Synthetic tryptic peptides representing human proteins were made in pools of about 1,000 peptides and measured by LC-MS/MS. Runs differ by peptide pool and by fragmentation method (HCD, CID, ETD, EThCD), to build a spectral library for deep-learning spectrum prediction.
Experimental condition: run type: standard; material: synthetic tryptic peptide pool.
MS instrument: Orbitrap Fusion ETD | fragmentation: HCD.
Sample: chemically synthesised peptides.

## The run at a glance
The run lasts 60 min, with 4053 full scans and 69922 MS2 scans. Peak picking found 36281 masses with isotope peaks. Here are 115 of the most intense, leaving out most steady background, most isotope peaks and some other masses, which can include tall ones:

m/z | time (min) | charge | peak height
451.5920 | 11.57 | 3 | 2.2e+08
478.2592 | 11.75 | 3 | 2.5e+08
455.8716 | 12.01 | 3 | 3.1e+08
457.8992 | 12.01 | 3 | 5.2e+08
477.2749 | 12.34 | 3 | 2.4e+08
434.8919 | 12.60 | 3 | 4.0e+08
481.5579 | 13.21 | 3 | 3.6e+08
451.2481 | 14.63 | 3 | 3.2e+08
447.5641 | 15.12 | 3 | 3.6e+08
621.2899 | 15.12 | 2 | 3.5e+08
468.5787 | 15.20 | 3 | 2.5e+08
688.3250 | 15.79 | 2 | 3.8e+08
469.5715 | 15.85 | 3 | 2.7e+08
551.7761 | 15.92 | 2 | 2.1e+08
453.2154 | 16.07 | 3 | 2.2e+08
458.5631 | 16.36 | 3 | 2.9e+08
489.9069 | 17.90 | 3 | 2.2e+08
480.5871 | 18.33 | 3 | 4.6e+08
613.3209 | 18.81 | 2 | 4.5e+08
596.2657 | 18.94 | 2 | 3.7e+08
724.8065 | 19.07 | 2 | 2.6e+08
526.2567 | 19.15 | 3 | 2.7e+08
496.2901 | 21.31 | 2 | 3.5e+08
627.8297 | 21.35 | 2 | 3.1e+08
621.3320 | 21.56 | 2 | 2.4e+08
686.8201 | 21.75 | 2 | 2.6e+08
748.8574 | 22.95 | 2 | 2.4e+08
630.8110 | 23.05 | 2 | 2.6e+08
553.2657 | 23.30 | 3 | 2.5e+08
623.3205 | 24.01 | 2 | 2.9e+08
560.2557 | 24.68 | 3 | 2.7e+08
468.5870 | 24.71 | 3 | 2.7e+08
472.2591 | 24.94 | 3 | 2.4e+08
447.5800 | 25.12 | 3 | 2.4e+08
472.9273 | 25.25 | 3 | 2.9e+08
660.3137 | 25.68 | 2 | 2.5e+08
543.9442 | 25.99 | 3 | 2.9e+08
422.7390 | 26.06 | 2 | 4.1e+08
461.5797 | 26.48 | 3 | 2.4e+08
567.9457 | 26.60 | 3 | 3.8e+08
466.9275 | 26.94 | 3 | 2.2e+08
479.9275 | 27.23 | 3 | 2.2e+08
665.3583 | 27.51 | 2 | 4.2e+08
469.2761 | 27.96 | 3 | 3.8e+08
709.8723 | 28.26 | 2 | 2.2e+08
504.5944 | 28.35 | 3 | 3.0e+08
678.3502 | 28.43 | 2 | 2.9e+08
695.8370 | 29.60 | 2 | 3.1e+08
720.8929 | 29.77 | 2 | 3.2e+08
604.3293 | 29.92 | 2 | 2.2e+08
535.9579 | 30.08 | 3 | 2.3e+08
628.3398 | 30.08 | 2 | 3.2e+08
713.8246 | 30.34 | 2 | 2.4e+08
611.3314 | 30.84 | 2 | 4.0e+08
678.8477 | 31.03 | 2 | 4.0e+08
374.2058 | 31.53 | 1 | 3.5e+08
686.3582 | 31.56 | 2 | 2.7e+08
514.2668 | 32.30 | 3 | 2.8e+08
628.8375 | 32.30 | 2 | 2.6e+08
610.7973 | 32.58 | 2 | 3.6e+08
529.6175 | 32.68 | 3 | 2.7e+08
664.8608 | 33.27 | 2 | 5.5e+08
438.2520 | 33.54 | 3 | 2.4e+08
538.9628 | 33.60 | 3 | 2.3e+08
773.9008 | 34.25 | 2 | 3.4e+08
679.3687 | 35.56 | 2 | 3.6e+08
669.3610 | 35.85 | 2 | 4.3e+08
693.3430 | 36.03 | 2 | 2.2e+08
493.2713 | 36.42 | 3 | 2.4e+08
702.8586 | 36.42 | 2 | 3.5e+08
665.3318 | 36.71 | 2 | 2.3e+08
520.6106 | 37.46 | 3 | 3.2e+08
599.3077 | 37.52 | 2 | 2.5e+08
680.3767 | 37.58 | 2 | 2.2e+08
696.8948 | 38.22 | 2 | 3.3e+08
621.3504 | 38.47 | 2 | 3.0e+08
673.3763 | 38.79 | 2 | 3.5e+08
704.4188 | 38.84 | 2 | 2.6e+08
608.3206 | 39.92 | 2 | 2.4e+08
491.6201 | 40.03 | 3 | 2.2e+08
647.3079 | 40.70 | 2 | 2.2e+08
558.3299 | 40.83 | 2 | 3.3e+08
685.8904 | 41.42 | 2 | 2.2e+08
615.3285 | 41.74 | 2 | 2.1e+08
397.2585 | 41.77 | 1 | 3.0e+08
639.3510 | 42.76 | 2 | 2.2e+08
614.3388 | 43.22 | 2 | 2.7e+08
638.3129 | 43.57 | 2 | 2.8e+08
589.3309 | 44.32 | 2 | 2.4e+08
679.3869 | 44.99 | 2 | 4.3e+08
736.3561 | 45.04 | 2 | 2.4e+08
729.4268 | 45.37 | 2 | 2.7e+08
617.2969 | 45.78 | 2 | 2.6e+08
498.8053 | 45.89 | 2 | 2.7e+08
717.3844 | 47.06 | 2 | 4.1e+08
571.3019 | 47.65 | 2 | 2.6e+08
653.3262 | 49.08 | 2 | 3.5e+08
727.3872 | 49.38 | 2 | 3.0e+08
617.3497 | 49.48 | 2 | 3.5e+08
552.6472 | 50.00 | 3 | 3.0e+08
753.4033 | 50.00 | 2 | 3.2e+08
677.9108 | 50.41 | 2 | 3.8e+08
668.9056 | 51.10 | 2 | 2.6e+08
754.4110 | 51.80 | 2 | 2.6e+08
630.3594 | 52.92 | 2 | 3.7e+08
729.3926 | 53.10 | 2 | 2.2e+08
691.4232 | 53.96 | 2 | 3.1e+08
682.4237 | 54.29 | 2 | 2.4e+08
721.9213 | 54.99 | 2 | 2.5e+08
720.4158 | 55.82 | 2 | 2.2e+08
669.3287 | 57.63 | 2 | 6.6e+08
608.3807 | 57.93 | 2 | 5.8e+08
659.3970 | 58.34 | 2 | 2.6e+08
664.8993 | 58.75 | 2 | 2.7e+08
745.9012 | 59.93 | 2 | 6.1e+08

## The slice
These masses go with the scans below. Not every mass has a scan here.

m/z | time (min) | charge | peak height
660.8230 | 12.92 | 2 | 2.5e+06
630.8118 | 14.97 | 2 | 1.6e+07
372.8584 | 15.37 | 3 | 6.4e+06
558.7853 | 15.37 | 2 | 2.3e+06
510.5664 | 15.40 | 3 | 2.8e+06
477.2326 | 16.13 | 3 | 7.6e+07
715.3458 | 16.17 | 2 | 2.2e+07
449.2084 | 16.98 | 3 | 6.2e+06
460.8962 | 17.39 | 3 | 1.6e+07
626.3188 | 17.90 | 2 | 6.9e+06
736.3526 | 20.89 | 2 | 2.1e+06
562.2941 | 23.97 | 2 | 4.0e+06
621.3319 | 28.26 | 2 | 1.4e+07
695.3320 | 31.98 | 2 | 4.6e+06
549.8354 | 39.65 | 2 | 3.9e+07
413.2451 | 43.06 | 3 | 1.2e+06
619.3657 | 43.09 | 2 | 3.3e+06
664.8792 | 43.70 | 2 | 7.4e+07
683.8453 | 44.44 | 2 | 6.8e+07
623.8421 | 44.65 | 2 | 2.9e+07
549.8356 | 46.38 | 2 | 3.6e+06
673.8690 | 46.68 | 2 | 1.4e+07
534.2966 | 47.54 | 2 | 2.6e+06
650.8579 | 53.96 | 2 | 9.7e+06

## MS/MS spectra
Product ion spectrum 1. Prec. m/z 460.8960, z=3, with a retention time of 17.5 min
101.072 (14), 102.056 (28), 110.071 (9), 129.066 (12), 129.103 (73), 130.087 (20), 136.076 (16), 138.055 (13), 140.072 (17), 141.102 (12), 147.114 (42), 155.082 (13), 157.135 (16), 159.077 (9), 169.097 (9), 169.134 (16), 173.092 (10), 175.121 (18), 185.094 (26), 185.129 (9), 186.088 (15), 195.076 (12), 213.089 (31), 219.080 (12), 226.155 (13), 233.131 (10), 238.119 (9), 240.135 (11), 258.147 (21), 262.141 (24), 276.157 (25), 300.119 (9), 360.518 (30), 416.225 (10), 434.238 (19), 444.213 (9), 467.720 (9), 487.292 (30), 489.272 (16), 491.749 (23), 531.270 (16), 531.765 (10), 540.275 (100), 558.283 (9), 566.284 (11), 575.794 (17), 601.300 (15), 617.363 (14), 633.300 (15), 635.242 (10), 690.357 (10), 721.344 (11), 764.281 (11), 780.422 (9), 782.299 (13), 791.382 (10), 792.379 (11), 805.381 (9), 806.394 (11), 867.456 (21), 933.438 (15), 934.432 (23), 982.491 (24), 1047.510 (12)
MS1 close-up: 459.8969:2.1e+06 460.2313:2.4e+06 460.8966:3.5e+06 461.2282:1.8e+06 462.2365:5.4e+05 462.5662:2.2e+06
Match: ETAPDSYKVQDK (99%)
Annotated peaks:
m/z 147.114: y1+
m/z 262.141: y2+
m/z 489.272: y4+
m/z 617.363: y5+
m/z 780.422: y6+
m/z 867.456: y7+
m/z 434.238: y7++
m/z 982.491: y8+
m/z 491.749: y8++
m/z 540.275: y9++
m/z 360.518: y9+++
m/z 575.794: y10++
m/z 129.103: y1-H2O+
m/z 130.087: y1-NH3+
m/z 531.270: y9-H2O++
m/z 531.765: y9-NH3++
m/z 213.089: b2-H2O+
m/z 102.056: a1+
m/z 300.119: internal PDS
m/z 690.357: internal PDSYKV
m/z 101.072: Q immonium
m/z 136.076: Y immonium

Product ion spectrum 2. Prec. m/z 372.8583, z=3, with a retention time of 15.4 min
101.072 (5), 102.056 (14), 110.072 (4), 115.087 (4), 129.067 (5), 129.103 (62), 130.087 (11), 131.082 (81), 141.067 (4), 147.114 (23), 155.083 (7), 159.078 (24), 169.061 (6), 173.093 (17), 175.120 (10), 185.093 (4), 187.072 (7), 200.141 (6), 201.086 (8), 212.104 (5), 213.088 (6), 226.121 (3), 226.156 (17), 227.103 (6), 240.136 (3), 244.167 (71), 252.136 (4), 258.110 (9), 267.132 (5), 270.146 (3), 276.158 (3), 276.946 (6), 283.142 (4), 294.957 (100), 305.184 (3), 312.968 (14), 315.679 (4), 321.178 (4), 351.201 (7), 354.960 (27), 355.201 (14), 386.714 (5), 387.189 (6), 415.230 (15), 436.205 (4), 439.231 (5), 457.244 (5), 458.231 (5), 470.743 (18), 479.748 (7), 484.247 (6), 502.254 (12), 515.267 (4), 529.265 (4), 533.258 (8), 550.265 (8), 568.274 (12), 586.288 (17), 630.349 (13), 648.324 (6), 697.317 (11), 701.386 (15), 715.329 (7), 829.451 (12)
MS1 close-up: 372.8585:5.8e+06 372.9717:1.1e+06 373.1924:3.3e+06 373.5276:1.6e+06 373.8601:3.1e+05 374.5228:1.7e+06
Match: SAEGAAKEEPK (99%)
Annotated peaks:
m/z 147.114: y1+
m/z 244.167: y2+
m/z 502.254: y4+
m/z 630.349: y5+
m/z 315.679: y5++
m/z 701.386: y6+
m/z 351.201: y6++
m/z 386.714: y7++
m/z 829.451: y8+
m/z 415.230: y8++
m/z 479.748: y9++
m/z 515.267: y10++
m/z 159.078: b2+
m/z 129.103: y1-H2O+
m/z 130.087: y1-NH3+
m/z 226.156: y2-H2O+
m/z 355.201: y3-H2O+
m/z 484.247: y4-H2O+
m/z 470.743: y9-H2O++
m/z 141.067: b2-H2O+
m/z 131.082: a2+
m/z 101.072: internal GA-CO
m/z 129.067: internal GA
m/z 169.061: internal EG-H2O
m/z 173.093: internal AE-CO
m/z 187.072: internal EG
m/z 200.141: internal AK
m/z 201.086: internal AE
m/z 227.103: internal EP
m/z 258.110: internal AEG
m/z 387.189: internal KEE
m/z 458.231: internal AKEE
m/z 102.056: E immonium

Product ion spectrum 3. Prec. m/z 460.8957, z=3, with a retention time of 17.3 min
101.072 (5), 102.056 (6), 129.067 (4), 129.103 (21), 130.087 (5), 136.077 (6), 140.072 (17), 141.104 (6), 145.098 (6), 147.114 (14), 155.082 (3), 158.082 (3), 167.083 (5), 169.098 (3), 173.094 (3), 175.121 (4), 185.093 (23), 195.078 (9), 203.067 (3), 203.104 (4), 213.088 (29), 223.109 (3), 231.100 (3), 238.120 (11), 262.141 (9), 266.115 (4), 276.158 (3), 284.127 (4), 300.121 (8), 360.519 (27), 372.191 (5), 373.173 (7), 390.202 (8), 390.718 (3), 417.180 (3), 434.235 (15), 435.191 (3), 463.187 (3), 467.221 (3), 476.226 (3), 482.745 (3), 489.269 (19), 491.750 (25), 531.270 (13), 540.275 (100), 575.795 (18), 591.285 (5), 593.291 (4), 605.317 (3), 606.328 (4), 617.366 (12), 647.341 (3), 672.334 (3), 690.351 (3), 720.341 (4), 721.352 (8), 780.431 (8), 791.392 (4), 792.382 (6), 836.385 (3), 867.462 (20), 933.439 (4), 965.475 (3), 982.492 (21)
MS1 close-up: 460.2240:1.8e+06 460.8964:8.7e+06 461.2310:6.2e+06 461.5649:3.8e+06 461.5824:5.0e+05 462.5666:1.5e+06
The same precursor as scan 1 and at about the same time. Recurring here: scan 1's y6+, y7+, y7++, y8+, y8++, y9++, y9+++ and y10++.
Match: ETAPDSYKVQDK (99%)
Annotated peaks:
m/z 147.114: y1+
m/z 262.141: y2+
m/z 390.202: y3+
m/z 489.269: y4+
m/z 617.366: y5+
m/z 780.431: y6+
m/z 390.718: y6++
m/z 867.462: y7+
m/z 434.235: y7++
m/z 982.492: y8+
m/z 491.750: y8++
m/z 540.275: y9++
m/z 360.519: y9+++
m/z 575.795: y10++
m/z 231.100: b2+
m/z 129.103: y1-H2O+
m/z 130.087: y1-NH3+
m/z 372.191: y3-H2O+
m/z 373.173: y3-NH3+
m/z 482.745: y8-H2O++
m/z 531.270: y9-H2O++
m/z 213.088: b2-H2O+
m/z 284.127: b3-H2O+
m/z 102.056: a1+
m/z 203.104: a2+
m/z 141.104: internal AP-CO
m/z 145.098: internal TA-CO
m/z 155.082: internal TA-H2O
m/z 169.098: internal AP
m/z 173.094: internal TA
m/z 203.067: internal DS
m/z 300.121: internal PDS
m/z 463.187: internal PDSY
m/z 591.285: internal PDSYK
m/z 690.351: internal PDSYKV
m/z 101.072: Q immonium
m/z 136.077: Y immonium

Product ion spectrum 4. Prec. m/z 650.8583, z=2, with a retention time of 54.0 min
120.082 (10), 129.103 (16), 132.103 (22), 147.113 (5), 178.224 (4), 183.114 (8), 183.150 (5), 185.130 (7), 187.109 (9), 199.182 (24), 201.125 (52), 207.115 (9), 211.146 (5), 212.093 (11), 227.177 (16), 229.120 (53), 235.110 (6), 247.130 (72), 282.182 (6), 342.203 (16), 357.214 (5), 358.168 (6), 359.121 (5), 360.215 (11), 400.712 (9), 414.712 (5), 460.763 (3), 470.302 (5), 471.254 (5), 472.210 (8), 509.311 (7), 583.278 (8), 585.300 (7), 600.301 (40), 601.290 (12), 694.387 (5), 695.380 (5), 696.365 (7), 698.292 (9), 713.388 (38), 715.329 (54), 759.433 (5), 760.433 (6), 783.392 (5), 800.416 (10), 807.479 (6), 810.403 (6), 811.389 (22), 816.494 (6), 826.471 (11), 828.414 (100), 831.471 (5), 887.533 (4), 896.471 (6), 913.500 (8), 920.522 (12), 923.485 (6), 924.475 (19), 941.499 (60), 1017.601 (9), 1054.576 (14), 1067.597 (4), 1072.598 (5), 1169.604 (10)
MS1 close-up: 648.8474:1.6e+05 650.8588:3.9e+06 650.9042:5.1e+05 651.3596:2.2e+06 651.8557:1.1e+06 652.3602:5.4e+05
Match: DIKDENILIDL (99%)
Annotated peaks:
m/z 132.103: y1+
m/z 247.130: y2+
m/z 360.215: y3+
m/z 1072.598: y9+
m/z 229.120: b2+
m/z 357.214: b3+
m/z 601.290: b5+
m/z 715.329: b6+
m/z 358.168: b6++
m/z 828.414: b7+
m/z 414.712: b7++
m/z 941.499: b8+
m/z 471.254: b8++
m/z 1054.576: b9+
m/z 1169.604: b10+
m/z 342.203: y3-H2O+
m/z 583.278: b5-H2O+
m/z 810.403: b7-H2O+
m/z 811.389: b7-NH3+
m/z 923.485: b8-H2O+
m/z 924.475: b8-NH3+
m/z 201.125: a2+
m/z 800.416: a7+
m/z 913.500: a8+
m/z 199.182: internal IL-CO
m/z 227.177: internal IL
m/z 359.121: internal DEN
m/z 472.210: internal DENI

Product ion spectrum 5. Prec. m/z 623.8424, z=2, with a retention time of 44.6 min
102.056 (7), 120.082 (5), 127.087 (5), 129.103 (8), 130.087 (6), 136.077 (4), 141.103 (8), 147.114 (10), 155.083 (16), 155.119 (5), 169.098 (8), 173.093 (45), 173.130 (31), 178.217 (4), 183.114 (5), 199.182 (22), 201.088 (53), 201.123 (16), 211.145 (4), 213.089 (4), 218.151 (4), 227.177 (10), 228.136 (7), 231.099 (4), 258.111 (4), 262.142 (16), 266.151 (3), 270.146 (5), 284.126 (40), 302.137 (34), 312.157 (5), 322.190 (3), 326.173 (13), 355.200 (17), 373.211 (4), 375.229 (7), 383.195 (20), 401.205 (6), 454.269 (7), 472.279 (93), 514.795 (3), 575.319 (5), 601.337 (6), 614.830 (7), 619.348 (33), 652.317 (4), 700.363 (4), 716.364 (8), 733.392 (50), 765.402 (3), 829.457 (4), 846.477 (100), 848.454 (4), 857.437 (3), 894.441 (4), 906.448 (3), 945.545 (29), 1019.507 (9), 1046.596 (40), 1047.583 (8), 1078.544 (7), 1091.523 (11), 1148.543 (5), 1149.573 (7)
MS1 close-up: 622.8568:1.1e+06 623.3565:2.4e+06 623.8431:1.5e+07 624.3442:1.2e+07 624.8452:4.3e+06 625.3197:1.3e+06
Match: AETVLNFPLDK (99%)
Annotated peaks:
m/z 147.114: y1+
m/z 262.142: y2+
m/z 375.229: y3+
m/z 472.279: y4+
m/z 619.348: y5+
m/z 733.392: y6+
m/z 846.477: y7+
m/z 945.545: y8+
m/z 1046.596: y9+
m/z 201.088: b2+
m/z 302.137: b3+
m/z 401.205: b4+
m/z 129.103: y1-H2O+
m/z 130.087: y1-NH3+
m/z 454.269: y4-H2O+
m/z 601.337: y5-H2O+
m/z 716.364: y6-NH3+
m/z 829.457: y7-NH3+
m/z 514.795: y9-H2O++
m/z 284.126: b3-H2O+
m/z 383.195: b4-H2O+
m/z 173.093: a2+
m/z 373.211: a4+
m/z 614.830: parent-H2O++
m/z 173.130: internal TV-CO
m/z 183.114: internal TV-H2O
m/z 201.123: internal TV
m/z 211.145: internal PL
m/z 213.089: internal ET-H2O
m/z 228.136: internal LN
m/z 231.099: internal ET
m/z 326.173: internal PLD
m/z 102.056: E immonium
m/z 120.082: F immonium
m/z 1047.583: y9+ 13C

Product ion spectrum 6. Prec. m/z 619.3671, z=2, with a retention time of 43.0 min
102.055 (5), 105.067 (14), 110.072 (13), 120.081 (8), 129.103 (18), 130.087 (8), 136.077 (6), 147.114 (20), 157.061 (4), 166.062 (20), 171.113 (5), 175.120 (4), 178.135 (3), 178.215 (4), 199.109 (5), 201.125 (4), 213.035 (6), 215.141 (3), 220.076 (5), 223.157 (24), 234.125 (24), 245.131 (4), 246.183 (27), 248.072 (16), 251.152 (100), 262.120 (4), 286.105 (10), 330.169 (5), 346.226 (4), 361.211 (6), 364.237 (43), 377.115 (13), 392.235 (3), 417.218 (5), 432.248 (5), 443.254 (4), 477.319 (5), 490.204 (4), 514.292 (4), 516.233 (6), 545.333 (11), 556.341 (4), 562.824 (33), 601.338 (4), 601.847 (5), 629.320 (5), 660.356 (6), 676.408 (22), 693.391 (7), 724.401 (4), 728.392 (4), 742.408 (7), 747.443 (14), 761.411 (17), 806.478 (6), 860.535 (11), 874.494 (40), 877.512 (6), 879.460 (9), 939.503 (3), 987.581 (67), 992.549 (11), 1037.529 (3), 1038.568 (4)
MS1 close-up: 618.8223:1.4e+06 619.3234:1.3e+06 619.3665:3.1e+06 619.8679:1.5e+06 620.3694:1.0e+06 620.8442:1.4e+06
Match: HLLTDILADVK (95%)
Annotated peaks:
m/z 147.114: y1+
m/z 246.183: y2+
m/z 361.211: y3+
m/z 432.248: y4+
m/z 545.333: y5+
m/z 874.494: y8+
m/z 987.581: y9+
m/z 251.152: b2+
m/z 364.237: b3+
m/z 693.391: b6+
m/z 806.478: b7+
m/z 877.512: b8+
m/z 992.549: b9+
m/z 129.103: y1-H2O+
m/z 130.087: y1-NH3+
m/z 346.226: b3-H2O+
m/z 223.157: a2+
m/z 215.141: internal LT
m/z 330.169: internal LTD
m/z 443.254: internal LLTD
m/z 110.072: H immonium

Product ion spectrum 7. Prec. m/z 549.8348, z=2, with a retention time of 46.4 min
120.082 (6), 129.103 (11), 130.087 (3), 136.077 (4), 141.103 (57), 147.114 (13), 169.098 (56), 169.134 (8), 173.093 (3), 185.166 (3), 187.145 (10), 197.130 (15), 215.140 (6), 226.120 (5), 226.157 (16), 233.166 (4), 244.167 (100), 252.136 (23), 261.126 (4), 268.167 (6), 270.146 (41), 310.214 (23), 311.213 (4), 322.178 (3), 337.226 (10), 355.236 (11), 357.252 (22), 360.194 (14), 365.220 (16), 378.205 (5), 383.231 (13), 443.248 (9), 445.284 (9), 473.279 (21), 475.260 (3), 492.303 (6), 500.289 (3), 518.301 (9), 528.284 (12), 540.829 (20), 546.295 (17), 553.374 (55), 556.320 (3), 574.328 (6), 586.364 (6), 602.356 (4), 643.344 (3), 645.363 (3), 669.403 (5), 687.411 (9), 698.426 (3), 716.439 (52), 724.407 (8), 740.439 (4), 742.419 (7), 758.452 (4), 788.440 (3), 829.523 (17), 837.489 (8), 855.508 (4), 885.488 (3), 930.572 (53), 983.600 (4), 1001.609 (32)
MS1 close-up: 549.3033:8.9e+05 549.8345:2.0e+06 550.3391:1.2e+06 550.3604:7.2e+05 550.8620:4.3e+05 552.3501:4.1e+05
Match: PATIYPVLPK (99%)
Annotated peaks:
m/z 147.114: y1+
m/z 244.167: y2+
m/z 357.252: y3+
m/z 553.374: y5+
m/z 716.439: y6+
m/z 829.523: y7+
m/z 930.572: y8+
m/z 1001.609: y9+
m/z 169.098: b2+
m/z 270.146: b3+
m/z 383.231: b4+
m/z 546.295: b5+
m/z 643.344: b6+
m/z 742.419: b7+
m/z 855.508: b8+
m/z 129.103: y1-H2O+
m/z 130.087: y1-NH3+
m/z 226.157: y2-H2O+
m/z 983.600: y9-H2O+
m/z 492.303: y9-H2O++
m/z 252.136: b3-H2O+
m/z 365.220: b4-H2O+
m/z 528.284: b5-H2O+
m/z 724.407: b7-H2O+
m/z 837.489: b8-H2O+
m/z 141.103: a2+
m/z 355.236: a4+
m/z 518.301: a5+
m/z 540.829: parent-H2O++
m/z 169.134: internal PV-CO
m/z 173.093: internal AT
m/z 187.145: internal TI-CO
m/z 197.130: internal PV
m/z 215.140: internal TI
m/z 261.126: internal YP
m/z 310.214: internal PVL
m/z 360.194: internal YPV
m/z 378.205: internal TIY
m/z 473.279: internal IYPV
m/z 475.260: internal TIYP
m/z 136.077: Y immonium
m/z 311.213: internal PVL 13C

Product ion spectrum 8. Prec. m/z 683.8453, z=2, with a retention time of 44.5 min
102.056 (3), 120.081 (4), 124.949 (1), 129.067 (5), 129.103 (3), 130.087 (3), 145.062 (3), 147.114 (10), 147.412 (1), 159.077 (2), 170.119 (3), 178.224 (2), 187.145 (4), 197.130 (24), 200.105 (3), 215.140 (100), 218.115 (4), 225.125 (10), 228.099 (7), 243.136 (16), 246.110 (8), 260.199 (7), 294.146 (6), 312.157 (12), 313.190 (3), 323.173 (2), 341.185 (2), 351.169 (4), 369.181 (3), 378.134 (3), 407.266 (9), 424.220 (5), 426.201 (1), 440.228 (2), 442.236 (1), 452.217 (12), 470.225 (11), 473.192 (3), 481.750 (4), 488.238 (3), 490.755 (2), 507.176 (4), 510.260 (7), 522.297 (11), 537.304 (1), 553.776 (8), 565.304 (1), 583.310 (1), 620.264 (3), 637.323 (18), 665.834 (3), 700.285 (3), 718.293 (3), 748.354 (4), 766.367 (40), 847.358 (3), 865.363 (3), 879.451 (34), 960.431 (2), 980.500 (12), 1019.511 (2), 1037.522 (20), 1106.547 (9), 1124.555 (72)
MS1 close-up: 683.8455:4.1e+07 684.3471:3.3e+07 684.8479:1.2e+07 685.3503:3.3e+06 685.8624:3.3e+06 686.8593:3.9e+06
Match: EISGTLEDDFLK (99%)
Annotated peaks:
m/z 147.114: y1+
m/z 260.199: y2+
m/z 407.266: y3+
m/z 522.297: y4+
m/z 637.323: y5+
m/z 766.367: y6+
m/z 879.451: y7+
m/z 440.228: y7++
m/z 980.500: y8+
m/z 490.755: y8++
m/z 1037.522: y9+
m/z 1124.555: y10+
m/z 243.136: b2+
m/z 488.238: b5+
m/z 960.431: b9+
m/z 129.103: y1-H2O+
m/z 130.087: y1-NH3+
m/z 748.354: y6-H2O+
m/z 481.750: y8-H2O++
m/z 1019.511: y9-H2O+
m/z 510.260: y9-H2O++
m/z 1106.547: y10-H2O+
m/z 553.776: y10-H2O++
m/z 225.125: b2-H2O+
m/z 312.157: b3-H2O+
m/z 369.181: b4-H2O+
m/z 470.225: b5-H2O+
m/z 583.310: b6-H2O+
m/z 102.056: a1+
m/z 215.140: a2+
m/z 145.062: internal SG
m/z 159.077: internal GT
m/z 228.099: internal SGT-H2O
m/z 246.110: internal SGT
m/z 378.134: internal DDF
m/z 473.192: internal LEDD
m/z 507.176: internal EDDF
m/z 120.081: F immonium

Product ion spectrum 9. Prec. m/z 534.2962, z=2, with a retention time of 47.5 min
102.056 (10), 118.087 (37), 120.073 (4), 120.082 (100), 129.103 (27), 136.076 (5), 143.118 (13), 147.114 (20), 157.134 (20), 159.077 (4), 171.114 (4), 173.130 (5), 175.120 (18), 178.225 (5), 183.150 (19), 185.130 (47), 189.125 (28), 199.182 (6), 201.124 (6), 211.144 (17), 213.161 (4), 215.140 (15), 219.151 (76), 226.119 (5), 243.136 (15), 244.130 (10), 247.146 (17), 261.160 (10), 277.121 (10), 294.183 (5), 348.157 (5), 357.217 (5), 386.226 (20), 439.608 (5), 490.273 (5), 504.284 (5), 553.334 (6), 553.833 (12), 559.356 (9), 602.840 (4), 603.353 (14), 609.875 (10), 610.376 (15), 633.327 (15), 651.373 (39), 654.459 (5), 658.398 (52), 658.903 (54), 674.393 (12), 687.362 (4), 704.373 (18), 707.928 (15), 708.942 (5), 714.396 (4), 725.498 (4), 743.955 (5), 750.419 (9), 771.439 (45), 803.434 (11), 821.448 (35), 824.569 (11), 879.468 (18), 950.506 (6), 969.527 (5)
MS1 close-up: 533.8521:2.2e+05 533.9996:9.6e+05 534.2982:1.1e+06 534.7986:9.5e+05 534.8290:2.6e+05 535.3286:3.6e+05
Match: FVDKLFEAV (99%)
Annotated peaks:
m/z 118.087: y1+
m/z 189.125: y2+
m/z 821.448: y7+
m/z 247.146: b2+
m/z 490.273: b4+
m/z 603.353: b5+
m/z 750.419: b6+
m/z 879.468: b7+
m/z 950.506: b8+
m/z 171.114: y2-H2O+
m/z 803.434: y7-H2O+
m/z 219.151: a2+
m/z 348.157: internal FEA
m/z 357.217: internal DKL
m/z 504.284: internal DKLF
m/z 102.056: E immonium
m/z 120.082: F immonium

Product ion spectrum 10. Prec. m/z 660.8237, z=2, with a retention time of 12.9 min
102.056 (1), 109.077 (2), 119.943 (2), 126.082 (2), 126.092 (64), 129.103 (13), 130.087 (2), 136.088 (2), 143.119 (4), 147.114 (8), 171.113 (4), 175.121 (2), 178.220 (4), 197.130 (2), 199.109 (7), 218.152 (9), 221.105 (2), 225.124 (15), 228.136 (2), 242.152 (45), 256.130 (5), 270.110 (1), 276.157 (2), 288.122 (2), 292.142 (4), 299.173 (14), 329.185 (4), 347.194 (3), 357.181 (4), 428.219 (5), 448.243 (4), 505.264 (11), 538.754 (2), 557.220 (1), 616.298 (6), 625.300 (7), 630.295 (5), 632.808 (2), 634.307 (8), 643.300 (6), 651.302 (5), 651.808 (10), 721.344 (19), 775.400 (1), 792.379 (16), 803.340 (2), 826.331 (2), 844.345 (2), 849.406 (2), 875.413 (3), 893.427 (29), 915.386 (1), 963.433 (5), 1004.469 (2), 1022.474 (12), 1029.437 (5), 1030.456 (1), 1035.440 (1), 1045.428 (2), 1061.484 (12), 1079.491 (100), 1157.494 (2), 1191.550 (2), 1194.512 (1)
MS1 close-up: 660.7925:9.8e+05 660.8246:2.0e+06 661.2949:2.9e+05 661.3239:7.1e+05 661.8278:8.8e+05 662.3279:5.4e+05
Match: AK[Acetyl]GETASEGTEAK (55%) or [Acetyl]-AKGETASEGTEAK (35%)
The site of the modification is ambiguous.
Annotated peaks, assuming the first:
m/z 147.114: y1+
m/z 218.152: y2+
m/z 347.194: y3+
m/z 448.243: y4+
m/z 505.264: y5+
m/z 634.307: y6+
m/z 721.344: y7+
m/z 792.379: y8+
m/z 893.427: y9+
m/z 1022.474: y10+
m/z 1079.491: y11+
m/z 625.300: y12++
m/z 242.152: b2+
m/z 299.173: b3+
m/z 428.219: b4+
m/z 129.103: y1-H2O+
m/z 130.087: y1-NH3+
m/z 329.185: y3-H2O+
m/z 616.298: y6-H2O+
m/z 875.413: y9-H2O+
m/z 1004.469: y10-H2O+
m/z 1061.484: y11-H2O+
m/z 225.124: b2-NH3+
m/z 292.142: b6-NH3++
m/z 1157.494: b12-NH3+
m/z 228.136: internal K[Acetyl]G
m/z 270.110: internal GET-H2O
m/z 288.122: internal GET
m/z 357.181: internal K[Acetyl]GE
m/z 102.056: E immonium
m/z 126.092: K(ac)-NH3 immonium
m/z 143.119: K(ac) immonium

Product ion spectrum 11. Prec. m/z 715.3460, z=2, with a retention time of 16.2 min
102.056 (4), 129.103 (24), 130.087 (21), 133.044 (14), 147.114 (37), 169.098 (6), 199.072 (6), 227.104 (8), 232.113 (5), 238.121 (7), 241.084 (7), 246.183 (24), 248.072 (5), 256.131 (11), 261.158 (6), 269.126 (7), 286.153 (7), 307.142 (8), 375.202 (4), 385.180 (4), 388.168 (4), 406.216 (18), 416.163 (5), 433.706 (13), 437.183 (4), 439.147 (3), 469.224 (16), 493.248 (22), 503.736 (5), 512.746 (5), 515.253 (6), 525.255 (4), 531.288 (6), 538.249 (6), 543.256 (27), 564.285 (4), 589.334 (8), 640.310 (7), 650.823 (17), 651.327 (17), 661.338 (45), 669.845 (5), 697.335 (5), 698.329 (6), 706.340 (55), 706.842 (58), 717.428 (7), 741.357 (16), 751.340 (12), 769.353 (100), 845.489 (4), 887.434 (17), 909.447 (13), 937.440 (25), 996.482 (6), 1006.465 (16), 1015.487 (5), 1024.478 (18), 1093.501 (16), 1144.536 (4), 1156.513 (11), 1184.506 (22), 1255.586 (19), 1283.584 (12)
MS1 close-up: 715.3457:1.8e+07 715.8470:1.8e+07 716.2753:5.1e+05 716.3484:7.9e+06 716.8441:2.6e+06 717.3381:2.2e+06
Match: EREGAPEPASC[Carbamidomethyl]VK (99%)
Annotated peaks:
m/z 147.114: y1+
m/z 246.183: y2+
m/z 406.216: y3+
m/z 493.248: y4+
m/z 564.285: y5+
m/z 661.338: y6+
m/z 887.434: y8+
m/z 1015.487: y10+
m/z 1144.536: y11+
m/z 650.823: y12++
m/z 286.153: b2+
m/z 543.256: b5+
m/z 640.310: b6+
m/z 769.353: b7+
m/z 385.180: b7++
m/z 433.706: b8++
m/z 937.440: b9+
m/z 469.224: b9++
m/z 1024.478: b10+
m/z 512.746: b10++
m/z 1184.506: b11+
m/z 1283.584: b12+
m/z 129.103: y1-H2O+
m/z 130.087: y1-NH3+
m/z 269.126: b2-NH3+
m/z 751.340: b7-H2O+
m/z 1006.465: b10-H2O+
m/z 503.736: b10-H2O++
m/z 102.056: a1+
m/z 515.253: a5+
m/z 741.357: a7+
m/z 909.447: a9+
m/z 996.482: a10+
m/z 1156.513: a11+
m/z 1255.586: a12+
m/z 706.340: parent-H2O++
m/z 169.098: internal AP
m/z 227.104: internal PE
m/z 238.121: internal PAS-H2O
m/z 248.072: internal SC[Carbamidomethyl]
m/z 256.131: internal PAS
m/z 416.163: internal PASC[Carbamidomethyl]
m/z 133.044: C(cam) immonium
m/z 651.327: y12++ 13C
m/z 706.842: parent-H2O++ 13C

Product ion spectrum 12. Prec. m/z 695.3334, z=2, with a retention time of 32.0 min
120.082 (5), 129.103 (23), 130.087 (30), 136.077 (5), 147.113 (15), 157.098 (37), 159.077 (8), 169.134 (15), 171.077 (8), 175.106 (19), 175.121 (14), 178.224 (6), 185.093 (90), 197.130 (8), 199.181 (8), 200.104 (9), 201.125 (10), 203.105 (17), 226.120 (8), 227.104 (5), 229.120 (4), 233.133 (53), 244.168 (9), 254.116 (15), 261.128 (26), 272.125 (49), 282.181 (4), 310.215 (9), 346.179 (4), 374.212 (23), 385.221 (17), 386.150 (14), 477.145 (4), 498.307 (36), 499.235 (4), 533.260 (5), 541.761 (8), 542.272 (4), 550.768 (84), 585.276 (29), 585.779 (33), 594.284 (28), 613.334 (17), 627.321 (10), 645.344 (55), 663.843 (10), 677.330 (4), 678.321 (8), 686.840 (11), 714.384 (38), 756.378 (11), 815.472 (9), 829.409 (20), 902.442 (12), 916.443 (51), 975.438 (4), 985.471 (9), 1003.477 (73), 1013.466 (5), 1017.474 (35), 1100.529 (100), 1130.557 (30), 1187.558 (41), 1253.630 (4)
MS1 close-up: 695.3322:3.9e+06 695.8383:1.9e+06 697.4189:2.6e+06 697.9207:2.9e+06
Match: TTSPSSDTDLLD[Dehydrated]R (90%)
Annotated peaks:
m/z 175.121: y1+
m/z 385.221: y3+
m/z 498.307: y4+
m/z 613.334: y5+
m/z 714.384: y6+
m/z 829.409: y7+
m/z 916.443: y8+
m/z 1003.477: y9+
m/z 1100.529: y10+
m/z 550.768: y10++
m/z 1187.558: y11+
m/z 594.284: y11++
m/z 203.105: b2+
m/z 985.471: y9-H2O+
m/z 541.761: y10-H2O++
m/z 585.276: y11-H2O++
m/z 185.093: b2-H2O+
m/z 272.125: b3-H2O+
m/z 201.125: internal DL-CO
m/z 229.120: internal DL
m/z 542.272: y10-H2O++ 13C
m/z 585.779: y11-H2O++ 13C

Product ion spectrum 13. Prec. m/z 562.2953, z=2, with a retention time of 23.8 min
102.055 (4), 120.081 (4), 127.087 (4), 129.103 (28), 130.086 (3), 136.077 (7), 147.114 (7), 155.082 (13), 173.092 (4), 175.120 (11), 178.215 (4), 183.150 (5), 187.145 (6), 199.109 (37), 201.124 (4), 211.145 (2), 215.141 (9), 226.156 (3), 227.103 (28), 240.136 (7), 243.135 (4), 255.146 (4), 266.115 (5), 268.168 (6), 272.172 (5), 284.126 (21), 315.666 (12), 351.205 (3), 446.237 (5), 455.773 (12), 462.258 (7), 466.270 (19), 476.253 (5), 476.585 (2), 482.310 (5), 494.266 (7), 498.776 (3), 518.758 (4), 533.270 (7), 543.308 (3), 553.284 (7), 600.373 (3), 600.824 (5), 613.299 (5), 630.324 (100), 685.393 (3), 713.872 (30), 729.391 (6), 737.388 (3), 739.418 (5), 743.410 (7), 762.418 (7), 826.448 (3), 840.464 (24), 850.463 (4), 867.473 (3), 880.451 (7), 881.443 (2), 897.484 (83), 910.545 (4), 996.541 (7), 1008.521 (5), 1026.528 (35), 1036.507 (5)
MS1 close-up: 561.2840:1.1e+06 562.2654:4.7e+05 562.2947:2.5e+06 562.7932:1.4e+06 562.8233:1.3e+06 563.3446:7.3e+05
Match: PEGPLPSSSPR (99%)
Annotated peaks:
m/z 175.120: y1+
m/z 272.172: y2+
m/z 446.237: y4+
m/z 533.270: y5+
m/z 630.324: y6+
m/z 315.666: y6++
m/z 743.410: y7+
m/z 840.464: y8+
m/z 897.484: y9+
m/z 1026.528: y10+
m/z 227.103: b2+
m/z 284.126: b3+
m/z 494.266: b5+
m/z 255.146: y2-NH3+
m/z 613.299: y6-NH3+
m/z 880.451: y9-NH3+
m/z 1008.521: y10-H2O+
m/z 266.115: b3-H2O+
m/z 476.253: b5-H2O+
m/z 199.109: a2+
m/z 466.270: a5+
m/z 553.284: parent-H2O++
m/z 127.087: internal GP-CO
m/z 155.082: internal GP
m/z 183.150: internal PL-CO
m/z 211.145: internal PL
m/z 268.168: internal GPL
m/z 102.055: E immonium
m/z 881.443: y9-NH3+ 13C

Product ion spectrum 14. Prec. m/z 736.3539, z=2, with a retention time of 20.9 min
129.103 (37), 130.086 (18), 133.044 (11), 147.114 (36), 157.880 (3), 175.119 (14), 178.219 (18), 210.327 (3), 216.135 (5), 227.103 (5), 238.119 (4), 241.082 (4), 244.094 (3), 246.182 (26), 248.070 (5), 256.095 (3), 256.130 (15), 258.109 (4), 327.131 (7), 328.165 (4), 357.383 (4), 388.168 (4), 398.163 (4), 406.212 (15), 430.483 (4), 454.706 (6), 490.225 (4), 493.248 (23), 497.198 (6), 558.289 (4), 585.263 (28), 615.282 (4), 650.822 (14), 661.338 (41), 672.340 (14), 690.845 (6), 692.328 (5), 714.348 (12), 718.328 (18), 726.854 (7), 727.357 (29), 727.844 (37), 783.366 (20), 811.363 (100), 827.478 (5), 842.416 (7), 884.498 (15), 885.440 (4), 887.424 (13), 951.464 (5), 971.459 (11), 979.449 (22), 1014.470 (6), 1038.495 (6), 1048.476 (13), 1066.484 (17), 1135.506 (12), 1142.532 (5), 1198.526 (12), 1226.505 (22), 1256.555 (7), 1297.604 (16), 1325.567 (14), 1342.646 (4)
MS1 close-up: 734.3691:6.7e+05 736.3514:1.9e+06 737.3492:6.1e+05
Match: [Acetyl]-EREGAPEPASC[Carbamidomethyl]VK (45%) or something unlisted (55%)
Annotated peaks:
m/z 147.114: y1+
m/z 246.182: y2+
m/z 406.212: y3+
m/z 493.248: y4+
m/z 661.338: y6+
m/z 887.424: y8+
m/z 650.822: y12++
m/z 328.165: b2+
m/z 585.263: b5+
m/z 811.363: b7+
m/z 454.706: b8++
m/z 979.449: b9+
m/z 490.225: b9++
m/z 1066.484: b10+
m/z 1226.505: b11+
m/z 1325.567: b12+
m/z 129.103: y1-H2O+
m/z 130.086: y1-NH3+
m/z 497.198: b4-NH3+
m/z 1048.476: b10-H2O+
m/z 783.366: a7+
m/z 951.464: a9+
m/z 1038.495: a10+
m/z 1198.526: a11+
m/z 727.357: parent-H2O++
m/z 727.844: parent-NH3++
m/z 227.103: internal PE
m/z 238.119: internal PAS-H2O
m/z 248.070: internal SC[Carbamidomethyl]
m/z 256.130: internal PAS
m/z 258.109: internal EGA
m/z 133.044: C(cam) immonium

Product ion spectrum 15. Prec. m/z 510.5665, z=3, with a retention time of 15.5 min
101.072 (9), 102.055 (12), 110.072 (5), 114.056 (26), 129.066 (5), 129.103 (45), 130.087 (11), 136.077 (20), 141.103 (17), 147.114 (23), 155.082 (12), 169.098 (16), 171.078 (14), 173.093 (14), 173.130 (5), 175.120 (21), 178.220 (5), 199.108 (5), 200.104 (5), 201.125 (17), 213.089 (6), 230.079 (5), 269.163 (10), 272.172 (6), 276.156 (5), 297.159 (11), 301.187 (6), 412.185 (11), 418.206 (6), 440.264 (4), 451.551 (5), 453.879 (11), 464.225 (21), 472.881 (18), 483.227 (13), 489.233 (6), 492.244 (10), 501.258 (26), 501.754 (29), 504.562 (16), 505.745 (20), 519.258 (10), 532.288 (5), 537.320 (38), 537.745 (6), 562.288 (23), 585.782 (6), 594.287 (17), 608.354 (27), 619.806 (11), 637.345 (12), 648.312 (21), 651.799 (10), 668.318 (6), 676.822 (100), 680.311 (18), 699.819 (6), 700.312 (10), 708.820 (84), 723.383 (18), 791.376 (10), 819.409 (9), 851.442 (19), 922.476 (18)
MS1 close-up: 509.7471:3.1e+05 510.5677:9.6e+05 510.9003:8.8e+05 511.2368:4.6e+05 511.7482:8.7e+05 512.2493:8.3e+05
Match: QPDPRPSGAGAC[Carbamidomethyl]C[Carbamidomethyl]R with an M+1 precursor (60%) or something unlisted (40%)
Annotated peaks:
m/z 175.120: y1+
m/z 594.287: b5+
m/z 418.206: b8++
m/z 537.745: y10-NH3++
m/z 585.782: y11-H2O++
m/z 101.072: a1+
m/z 504.562: parent-NH3+++

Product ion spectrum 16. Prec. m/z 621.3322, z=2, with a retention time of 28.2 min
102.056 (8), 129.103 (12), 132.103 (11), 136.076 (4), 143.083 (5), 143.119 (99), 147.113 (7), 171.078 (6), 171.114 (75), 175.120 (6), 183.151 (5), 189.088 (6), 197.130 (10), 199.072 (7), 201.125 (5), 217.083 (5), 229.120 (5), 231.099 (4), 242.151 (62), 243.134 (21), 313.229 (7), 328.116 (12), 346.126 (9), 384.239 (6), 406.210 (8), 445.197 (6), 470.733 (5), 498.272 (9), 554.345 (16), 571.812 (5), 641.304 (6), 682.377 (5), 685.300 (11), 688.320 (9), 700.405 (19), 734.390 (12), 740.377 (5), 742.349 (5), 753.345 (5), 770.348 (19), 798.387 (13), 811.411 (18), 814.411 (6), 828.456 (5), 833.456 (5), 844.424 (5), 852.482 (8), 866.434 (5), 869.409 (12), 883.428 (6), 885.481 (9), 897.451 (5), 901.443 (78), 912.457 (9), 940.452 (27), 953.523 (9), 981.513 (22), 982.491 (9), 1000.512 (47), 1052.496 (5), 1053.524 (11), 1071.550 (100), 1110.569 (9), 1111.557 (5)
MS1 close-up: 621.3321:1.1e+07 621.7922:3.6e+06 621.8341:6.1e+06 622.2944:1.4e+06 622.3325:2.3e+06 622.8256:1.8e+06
Match: AVAVGRPSNEEL (99%)
Annotated peaks:
m/z 132.103: y1+
m/z 688.320: y6+
m/z 844.424: y7+
m/z 901.443: y8+
m/z 1000.512: y9+
m/z 1071.550: y10+
m/z 171.114: b2+
m/z 242.151: b3+
m/z 554.345: b6+
m/z 852.482: b9+
m/z 981.513: b10+
m/z 1110.569: b11+
m/z 243.134: y2-H2O+
m/z 883.428: y8-H2O+
m/z 143.119: a2+
m/z 953.523: a10+
m/z 384.239: internal AVGR
m/z 102.056: E immonium
m/z 1111.557: b11+ 13C

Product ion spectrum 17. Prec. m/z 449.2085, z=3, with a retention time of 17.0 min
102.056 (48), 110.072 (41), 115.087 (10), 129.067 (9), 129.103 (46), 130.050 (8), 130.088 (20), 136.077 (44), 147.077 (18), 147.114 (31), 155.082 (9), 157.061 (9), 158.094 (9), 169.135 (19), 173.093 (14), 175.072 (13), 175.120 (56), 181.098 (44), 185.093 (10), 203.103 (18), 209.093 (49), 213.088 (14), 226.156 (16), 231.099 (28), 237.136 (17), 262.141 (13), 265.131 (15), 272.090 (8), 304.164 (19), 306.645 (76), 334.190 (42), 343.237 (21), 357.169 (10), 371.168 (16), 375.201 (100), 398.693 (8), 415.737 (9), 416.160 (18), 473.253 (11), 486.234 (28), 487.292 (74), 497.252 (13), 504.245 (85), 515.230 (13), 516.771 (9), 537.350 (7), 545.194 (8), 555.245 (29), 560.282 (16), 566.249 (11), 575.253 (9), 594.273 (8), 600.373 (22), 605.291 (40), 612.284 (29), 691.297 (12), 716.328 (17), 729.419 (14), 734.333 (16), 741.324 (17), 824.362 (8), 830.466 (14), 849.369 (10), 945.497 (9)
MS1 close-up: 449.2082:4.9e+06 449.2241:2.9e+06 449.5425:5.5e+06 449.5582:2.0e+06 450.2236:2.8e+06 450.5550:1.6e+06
Match: PVHYDETEAER (99%)
Annotated peaks:
m/z 175.120: y1+
m/z 304.164: y2+
m/z 375.201: y3+
m/z 504.245: y4+
m/z 605.291: y5+
m/z 734.333: y6+
m/z 849.369: y7+
m/z 575.253: y9++
m/z 334.190: b3+
m/z 497.252: b4+
m/z 612.284: b5+
m/z 306.645: b5++
m/z 741.324: b6+
m/z 371.168: b6++
m/z 158.094: y1-NH3+
m/z 486.234: y4-H2O+
m/z 716.328: y6-H2O+
m/z 566.249: y9-H2O++
m/z 594.273: b5-H2O+
m/z 824.362: b7-H2O+
m/z 169.135: a2+
m/z 203.103: internal ET-CO
m/z 213.088: internal ET-H2O
m/z 231.099: internal ET
m/z 237.136: internal VH
m/z 416.160: internal HYD
m/z 515.230: internal VHYD
m/z 102.056: E immonium
m/z 110.072: H immonium
m/z 136.077: Y immonium

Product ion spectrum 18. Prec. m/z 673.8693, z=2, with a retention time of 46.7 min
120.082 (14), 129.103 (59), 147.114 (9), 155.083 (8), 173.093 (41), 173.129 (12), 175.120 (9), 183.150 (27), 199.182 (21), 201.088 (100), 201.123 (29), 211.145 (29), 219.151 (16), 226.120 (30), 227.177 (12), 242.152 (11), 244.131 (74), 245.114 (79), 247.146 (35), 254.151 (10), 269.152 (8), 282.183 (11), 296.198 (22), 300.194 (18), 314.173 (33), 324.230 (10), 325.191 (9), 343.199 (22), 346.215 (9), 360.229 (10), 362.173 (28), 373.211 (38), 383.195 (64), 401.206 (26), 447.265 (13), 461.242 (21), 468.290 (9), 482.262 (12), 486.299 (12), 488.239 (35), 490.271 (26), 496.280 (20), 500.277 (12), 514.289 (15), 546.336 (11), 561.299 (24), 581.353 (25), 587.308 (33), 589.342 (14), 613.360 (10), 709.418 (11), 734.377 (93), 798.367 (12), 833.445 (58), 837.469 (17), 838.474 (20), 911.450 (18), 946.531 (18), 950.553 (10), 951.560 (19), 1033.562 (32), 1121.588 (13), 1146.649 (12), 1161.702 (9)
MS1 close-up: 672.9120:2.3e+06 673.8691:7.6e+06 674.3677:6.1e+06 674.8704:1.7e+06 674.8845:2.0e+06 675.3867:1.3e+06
Match: AELSLVFVDKPE (99%)
Annotated peaks:
m/z 245.114: y2+
m/z 373.211: y3+
m/z 488.239: y4+
m/z 587.308: y5+
m/z 734.377: y6+
m/z 833.445: y7+
m/z 946.531: y8+
m/z 1033.562: y9+
m/z 1146.649: y10+
m/z 201.088: b2+
m/z 314.173: b3+
m/z 401.206: b4+
m/z 514.289: b5+
m/z 613.360: b6+
m/z 383.195: b4-H2O+
m/z 496.280: b5-H2O+
m/z 173.093: a2+
m/z 486.299: a5+
m/z 173.129: internal LS-CO
m/z 201.123: internal LS
m/z 219.151: internal VF-CO
m/z 244.131: internal DK
m/z 247.146: internal VF
m/z 282.183: internal SLV-H2O
m/z 300.194: internal SLV
m/z 343.199: internal VDK
m/z 346.215: internal VFV
m/z 360.229: internal LVF
m/z 362.173: internal FVD
m/z 447.265: internal SLVF
m/z 461.242: internal VFVD
m/z 490.271: internal FVDK
m/z 120.082: F immonium

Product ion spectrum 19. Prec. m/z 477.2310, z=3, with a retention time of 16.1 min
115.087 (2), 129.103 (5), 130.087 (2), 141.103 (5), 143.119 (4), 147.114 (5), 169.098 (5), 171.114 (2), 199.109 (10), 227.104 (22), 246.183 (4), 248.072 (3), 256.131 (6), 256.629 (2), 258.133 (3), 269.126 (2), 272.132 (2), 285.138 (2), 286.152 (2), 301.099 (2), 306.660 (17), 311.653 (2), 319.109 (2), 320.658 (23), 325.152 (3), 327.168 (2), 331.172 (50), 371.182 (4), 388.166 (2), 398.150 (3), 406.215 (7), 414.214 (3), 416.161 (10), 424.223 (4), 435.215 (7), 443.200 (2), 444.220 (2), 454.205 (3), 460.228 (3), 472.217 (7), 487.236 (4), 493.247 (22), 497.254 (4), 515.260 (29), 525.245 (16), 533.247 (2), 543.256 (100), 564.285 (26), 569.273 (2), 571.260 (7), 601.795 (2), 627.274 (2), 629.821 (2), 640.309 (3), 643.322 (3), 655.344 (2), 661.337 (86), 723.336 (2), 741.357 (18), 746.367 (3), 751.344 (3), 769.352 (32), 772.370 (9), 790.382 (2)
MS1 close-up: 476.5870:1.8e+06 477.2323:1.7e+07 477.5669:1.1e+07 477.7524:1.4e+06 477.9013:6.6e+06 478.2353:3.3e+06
The same neutral mass as scan 11, at another charge and at about the same time. The peaks in common include scan 11's b6+, b7+, y1+, y2+, y3+, y4+, y5+ and y6+.
Match: EREGAPEPASC[Carbamidomethyl]VK (99%)
Annotated peaks:
m/z 147.114: y1+
m/z 246.183: y2+
m/z 406.215: y3+
m/z 493.247: y4+
m/z 564.285: y5+
m/z 661.337: y6+
m/z 331.172: y6++
m/z 790.382: y7+
m/z 444.220: y8++
m/z 286.152: b2+
m/z 472.217: b4+
m/z 543.256: b5+
m/z 272.132: b5++
m/z 640.309: b6+
m/z 320.658: b6++
m/z 769.352: b7+
m/z 129.103: y1-H2O+
m/z 130.087: y1-NH3+
m/z 643.322: y6-H2O+
m/z 772.370: y7-H2O+
m/z 435.215: y8-H2O++
m/z 269.126: b2-NH3+
m/z 454.205: b4-H2O+
m/z 525.245: b5-H2O+
m/z 311.653: b6-H2O++
m/z 751.344: b7-H2O+
m/z 515.260: a5+
m/z 741.357: a7+
m/z 141.103: internal AP-CO
m/z 169.098: internal AP
m/z 199.109: internal PE-CO
m/z 227.104: internal PE
m/z 248.072: internal SC[Carbamidomethyl]
m/z 256.131: internal PAS
m/z 301.099: internal ASC[Carbamidomethyl]-H2O
m/z 319.109: internal ASC[Carbamidomethyl]
m/z 414.214: internal REGA
m/z 416.161: internal PASC[Carbamidomethyl]

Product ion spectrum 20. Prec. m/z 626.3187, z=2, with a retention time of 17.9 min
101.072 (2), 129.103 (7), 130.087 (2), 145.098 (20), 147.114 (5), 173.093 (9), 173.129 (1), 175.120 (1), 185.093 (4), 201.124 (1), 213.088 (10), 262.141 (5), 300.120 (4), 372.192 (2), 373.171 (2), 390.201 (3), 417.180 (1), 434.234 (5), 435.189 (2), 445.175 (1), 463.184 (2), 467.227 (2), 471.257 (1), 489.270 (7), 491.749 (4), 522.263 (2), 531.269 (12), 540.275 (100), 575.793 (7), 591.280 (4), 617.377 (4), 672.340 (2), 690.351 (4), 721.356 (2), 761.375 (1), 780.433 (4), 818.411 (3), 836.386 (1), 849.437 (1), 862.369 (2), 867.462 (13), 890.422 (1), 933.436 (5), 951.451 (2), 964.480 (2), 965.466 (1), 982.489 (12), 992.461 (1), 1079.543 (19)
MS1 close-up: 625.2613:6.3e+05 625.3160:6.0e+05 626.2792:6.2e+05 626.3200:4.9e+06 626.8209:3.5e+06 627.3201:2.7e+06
Relative to scan 3, this peptide measures about 129.04 Da lighter. Shared peaks include that scan's y4+, y6+, y7+, y7++, y8+, y8++, y9++ and y10++.
Match: TAPDSYKVQDK (99%)
Annotated peaks:
m/z 147.114: y1+
m/z 262.141: y2+
m/z 390.201: y3+
m/z 489.270: y4+
m/z 780.433: y6+
m/z 867.462: y7+
m/z 434.234: y7++
m/z 982.489: y8+
m/z 491.749: y8++
m/z 1079.543: y9+
m/z 540.275: y9++
m/z 575.793: y10++
m/z 173.093: b2+
m/z 129.103: y1-H2O+
m/z 130.087: y1-NH3+
m/z 372.192: y3-H2O+
m/z 373.171: y3-NH3+
m/z 471.257: y4-H2O+
m/z 964.480: y8-H2O+
m/z 965.466: y8-NH3+
m/z 531.269: y9-H2O++
m/z 145.098: a2+
m/z 185.093: internal PD-CO
m/z 213.088: internal PD
m/z 300.120: internal PDS
m/z 463.184: internal PDSY
m/z 591.280: internal PDSYK
m/z 690.351: internal PDSYKV
m/z 101.072: Q immonium

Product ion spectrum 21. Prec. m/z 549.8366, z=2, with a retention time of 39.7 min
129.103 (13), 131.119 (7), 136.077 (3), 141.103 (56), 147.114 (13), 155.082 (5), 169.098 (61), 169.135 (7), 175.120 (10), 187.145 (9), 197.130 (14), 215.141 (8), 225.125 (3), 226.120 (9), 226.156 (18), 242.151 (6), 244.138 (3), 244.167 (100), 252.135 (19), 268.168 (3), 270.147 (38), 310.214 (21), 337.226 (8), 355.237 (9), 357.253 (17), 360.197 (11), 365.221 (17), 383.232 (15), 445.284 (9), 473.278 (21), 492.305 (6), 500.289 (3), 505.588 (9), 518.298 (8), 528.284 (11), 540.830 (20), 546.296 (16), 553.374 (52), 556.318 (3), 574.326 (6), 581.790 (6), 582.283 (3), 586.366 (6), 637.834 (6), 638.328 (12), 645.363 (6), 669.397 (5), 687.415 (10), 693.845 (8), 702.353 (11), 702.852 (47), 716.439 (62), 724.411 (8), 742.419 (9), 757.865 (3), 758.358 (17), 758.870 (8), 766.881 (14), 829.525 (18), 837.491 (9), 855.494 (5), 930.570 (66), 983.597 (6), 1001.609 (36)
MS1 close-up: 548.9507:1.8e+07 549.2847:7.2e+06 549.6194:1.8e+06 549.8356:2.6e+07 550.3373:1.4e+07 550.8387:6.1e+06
Same precursor as scan 7, but 7 min earlier. Recurring here: that scan's y1+, y2+, y3+, y5+, y6+, y7+, y8+ and y9+.
Match: PATIYPVLPK (99%)
Annotated peaks:
m/z 147.114: y1+
m/z 244.167: y2+
m/z 357.253: y3+
m/z 553.374: y5+
m/z 716.439: y6+
m/z 829.525: y7+
m/z 930.570: y8+
m/z 1001.609: y9+
m/z 169.098: b2+
m/z 270.147: b3+
m/z 383.232: b4+
m/z 546.296: b5+
m/z 742.419: b7+
m/z 129.103: y1-H2O+
m/z 226.156: y2-H2O+
m/z 983.597: y9-H2O+
m/z 492.305: y9-H2O++
m/z 252.135: b3-H2O+
m/z 365.221: b4-H2O+
m/z 528.284: b5-H2O+
m/z 724.411: b7-H2O+
m/z 837.491: b8-H2O+
m/z 141.103: a2+
m/z 242.151: a3+
m/z 355.237: a4+
m/z 518.298: a5+
m/z 540.830: parent-H2O++
m/z 169.135: internal PV-CO
m/z 187.145: internal TI-CO
m/z 197.130: internal PV
m/z 215.141: internal TI
m/z 310.214: internal PVL
m/z 360.197: internal YPV
m/z 473.278: internal IYPV
m/z 136.077: Y immonium

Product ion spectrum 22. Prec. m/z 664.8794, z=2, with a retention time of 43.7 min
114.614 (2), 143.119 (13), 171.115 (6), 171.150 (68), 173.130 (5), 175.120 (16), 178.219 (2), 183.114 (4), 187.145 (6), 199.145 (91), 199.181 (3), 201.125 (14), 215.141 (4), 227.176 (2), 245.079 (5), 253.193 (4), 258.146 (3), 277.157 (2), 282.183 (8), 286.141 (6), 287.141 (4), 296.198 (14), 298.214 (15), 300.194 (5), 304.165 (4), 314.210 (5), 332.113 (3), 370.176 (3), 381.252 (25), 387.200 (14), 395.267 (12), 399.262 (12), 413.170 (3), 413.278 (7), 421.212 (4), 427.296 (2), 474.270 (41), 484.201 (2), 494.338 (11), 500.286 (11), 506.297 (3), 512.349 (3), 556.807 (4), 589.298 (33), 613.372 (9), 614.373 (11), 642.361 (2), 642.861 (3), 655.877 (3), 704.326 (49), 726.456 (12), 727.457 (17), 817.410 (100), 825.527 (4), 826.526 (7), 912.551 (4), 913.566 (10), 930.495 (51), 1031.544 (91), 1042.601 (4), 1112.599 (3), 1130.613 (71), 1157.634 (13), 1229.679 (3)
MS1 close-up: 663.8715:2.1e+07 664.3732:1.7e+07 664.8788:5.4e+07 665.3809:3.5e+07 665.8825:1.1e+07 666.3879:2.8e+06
Match: VVVTILDDGIER (99%)
Annotated peaks:
m/z 175.120: y1+
m/z 304.165: y2+
m/z 474.270: y4+
m/z 589.298: y5+
m/z 704.326: y6+
m/z 817.410: y7+
m/z 930.495: y8+
m/z 1031.544: y9+
m/z 1130.613: y10+
m/z 1229.679: y11+
m/z 199.145: b2+
m/z 298.214: b3+
m/z 399.262: b4+
m/z 512.349: b5+
m/z 287.141: y2-NH3+
m/z 1112.599: y10-H2O+
m/z 556.807: y10-H2O++
m/z 381.252: b4-H2O+
m/z 494.338: b5-H2O+
m/z 171.150: a2+
m/z 655.877: parent-H2O++
m/z 143.119: internal GI-CO
m/z 171.115: internal GI
m/z 173.130: internal VT-CO
m/z 183.114: internal VT-H2O
m/z 187.145: internal TI-CO
m/z 199.181: internal IL-CO
m/z 201.125: internal VT
m/z 215.141: internal TI
m/z 227.176: internal IL
m/z 282.183: internal VVT-H2O
m/z 286.141: internal DGI
m/z 296.198: internal VTI-H2O
m/z 300.194: internal VVT
m/z 314.210: internal VTI
m/z 413.278: internal VVTI
m/z 427.296: internal VTIL

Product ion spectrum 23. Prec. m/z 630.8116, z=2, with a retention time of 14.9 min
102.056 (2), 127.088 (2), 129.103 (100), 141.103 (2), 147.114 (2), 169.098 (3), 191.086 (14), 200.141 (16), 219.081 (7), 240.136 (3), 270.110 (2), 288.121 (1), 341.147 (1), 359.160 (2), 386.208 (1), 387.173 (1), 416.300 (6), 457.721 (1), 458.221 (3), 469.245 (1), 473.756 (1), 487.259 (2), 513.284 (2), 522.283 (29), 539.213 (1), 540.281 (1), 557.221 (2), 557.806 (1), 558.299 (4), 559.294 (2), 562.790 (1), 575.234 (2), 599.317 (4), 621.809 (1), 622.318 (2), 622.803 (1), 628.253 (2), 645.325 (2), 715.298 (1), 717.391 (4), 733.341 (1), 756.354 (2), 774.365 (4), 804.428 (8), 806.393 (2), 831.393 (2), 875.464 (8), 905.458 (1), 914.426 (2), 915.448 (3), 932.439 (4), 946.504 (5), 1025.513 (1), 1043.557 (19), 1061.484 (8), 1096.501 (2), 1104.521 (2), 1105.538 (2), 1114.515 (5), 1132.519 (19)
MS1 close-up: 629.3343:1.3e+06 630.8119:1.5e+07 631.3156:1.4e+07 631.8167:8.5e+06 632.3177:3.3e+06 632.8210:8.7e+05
Match: AKGETASEGTE[Dehydrated]AK (35%) or AKGETASEGT[Dehydrated]EAK (30%) or AKGETASE[Dehydrated]GTEAK (20%) or something unlisted (15%)
The site of the modification is ambiguous.
Annotated peaks, assuming the first:
m/z 147.114: y1+
m/z 1061.484: y11+
m/z 200.141: b2+
m/z 386.208: b4+
m/z 487.259: b5+
m/z 558.299: b6+
m/z 645.325: b7+
m/z 774.365: b8+
m/z 831.393: b9+
m/z 932.439: b10+
m/z 1114.515: b12+
m/z 129.103: y1-H2O+
m/z 240.136: b3-NH3+
m/z 469.245: b5-H2O+
m/z 540.281: b6-H2O+
m/z 756.354: b8-H2O+
m/z 914.426: b10-H2O+
m/z 457.721: b10-H2O++
m/z 1096.501: b12-H2O+
m/z 621.809: parent-H2O++
m/z 270.110: internal GTE[Dehydrated]
m/z 288.121: internal GET
m/z 341.147: internal GTE[Dehydrated]A
m/z 359.160: internal GETA
m/z 102.056: E immonium
m/z 559.294: b6+ 13C

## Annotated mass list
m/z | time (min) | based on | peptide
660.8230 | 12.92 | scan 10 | AK[Acetyl]GETASEGTEAK (site uncertain)
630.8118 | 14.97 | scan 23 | AKGETASEGTE[Dehydrated]AK (site uncertain)
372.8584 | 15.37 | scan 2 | SAEGAAKEEPK
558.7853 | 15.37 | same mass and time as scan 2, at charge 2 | SAEGAAKEEPK
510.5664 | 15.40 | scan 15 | QPDPRPSGAGAC[Carbamidomethyl]C[Carbamidomethyl]R with an M+1 precursor (uncertain)
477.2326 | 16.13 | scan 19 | EREGAPEPASC[Carbamidomethyl]VK
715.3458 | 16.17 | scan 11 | EREGAPEPASC[Carbamidomethyl]VK
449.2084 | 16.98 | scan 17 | PVHYDETEAER
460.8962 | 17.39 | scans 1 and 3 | ETAPDSYKVQDK
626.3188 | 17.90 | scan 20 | TAPDSYKVQDK
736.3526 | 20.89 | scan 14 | [Acetyl]-EREGAPEPASC[Carbamidomethyl]VK (only a guess)
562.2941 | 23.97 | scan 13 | PEGPLPSSSPR
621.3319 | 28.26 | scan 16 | AVAVGRPSNEEL
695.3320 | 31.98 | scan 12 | TTSPSSDTDLLD[Dehydrated]R
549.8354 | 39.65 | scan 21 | PATIYPVLPK
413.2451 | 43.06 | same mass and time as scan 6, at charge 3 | HLLTDILADVK
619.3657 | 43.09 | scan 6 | HLLTDILADVK
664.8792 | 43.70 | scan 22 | VVVTILDDGIER
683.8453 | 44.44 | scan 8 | EISGTLEDDFLK
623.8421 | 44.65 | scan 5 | AETVLNFPLDK
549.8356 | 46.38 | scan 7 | PATIYPVLPK
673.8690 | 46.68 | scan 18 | AELSLVFVDKPE
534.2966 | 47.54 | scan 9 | FVDKLFEAV
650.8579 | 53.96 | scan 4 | DIKDENILIDL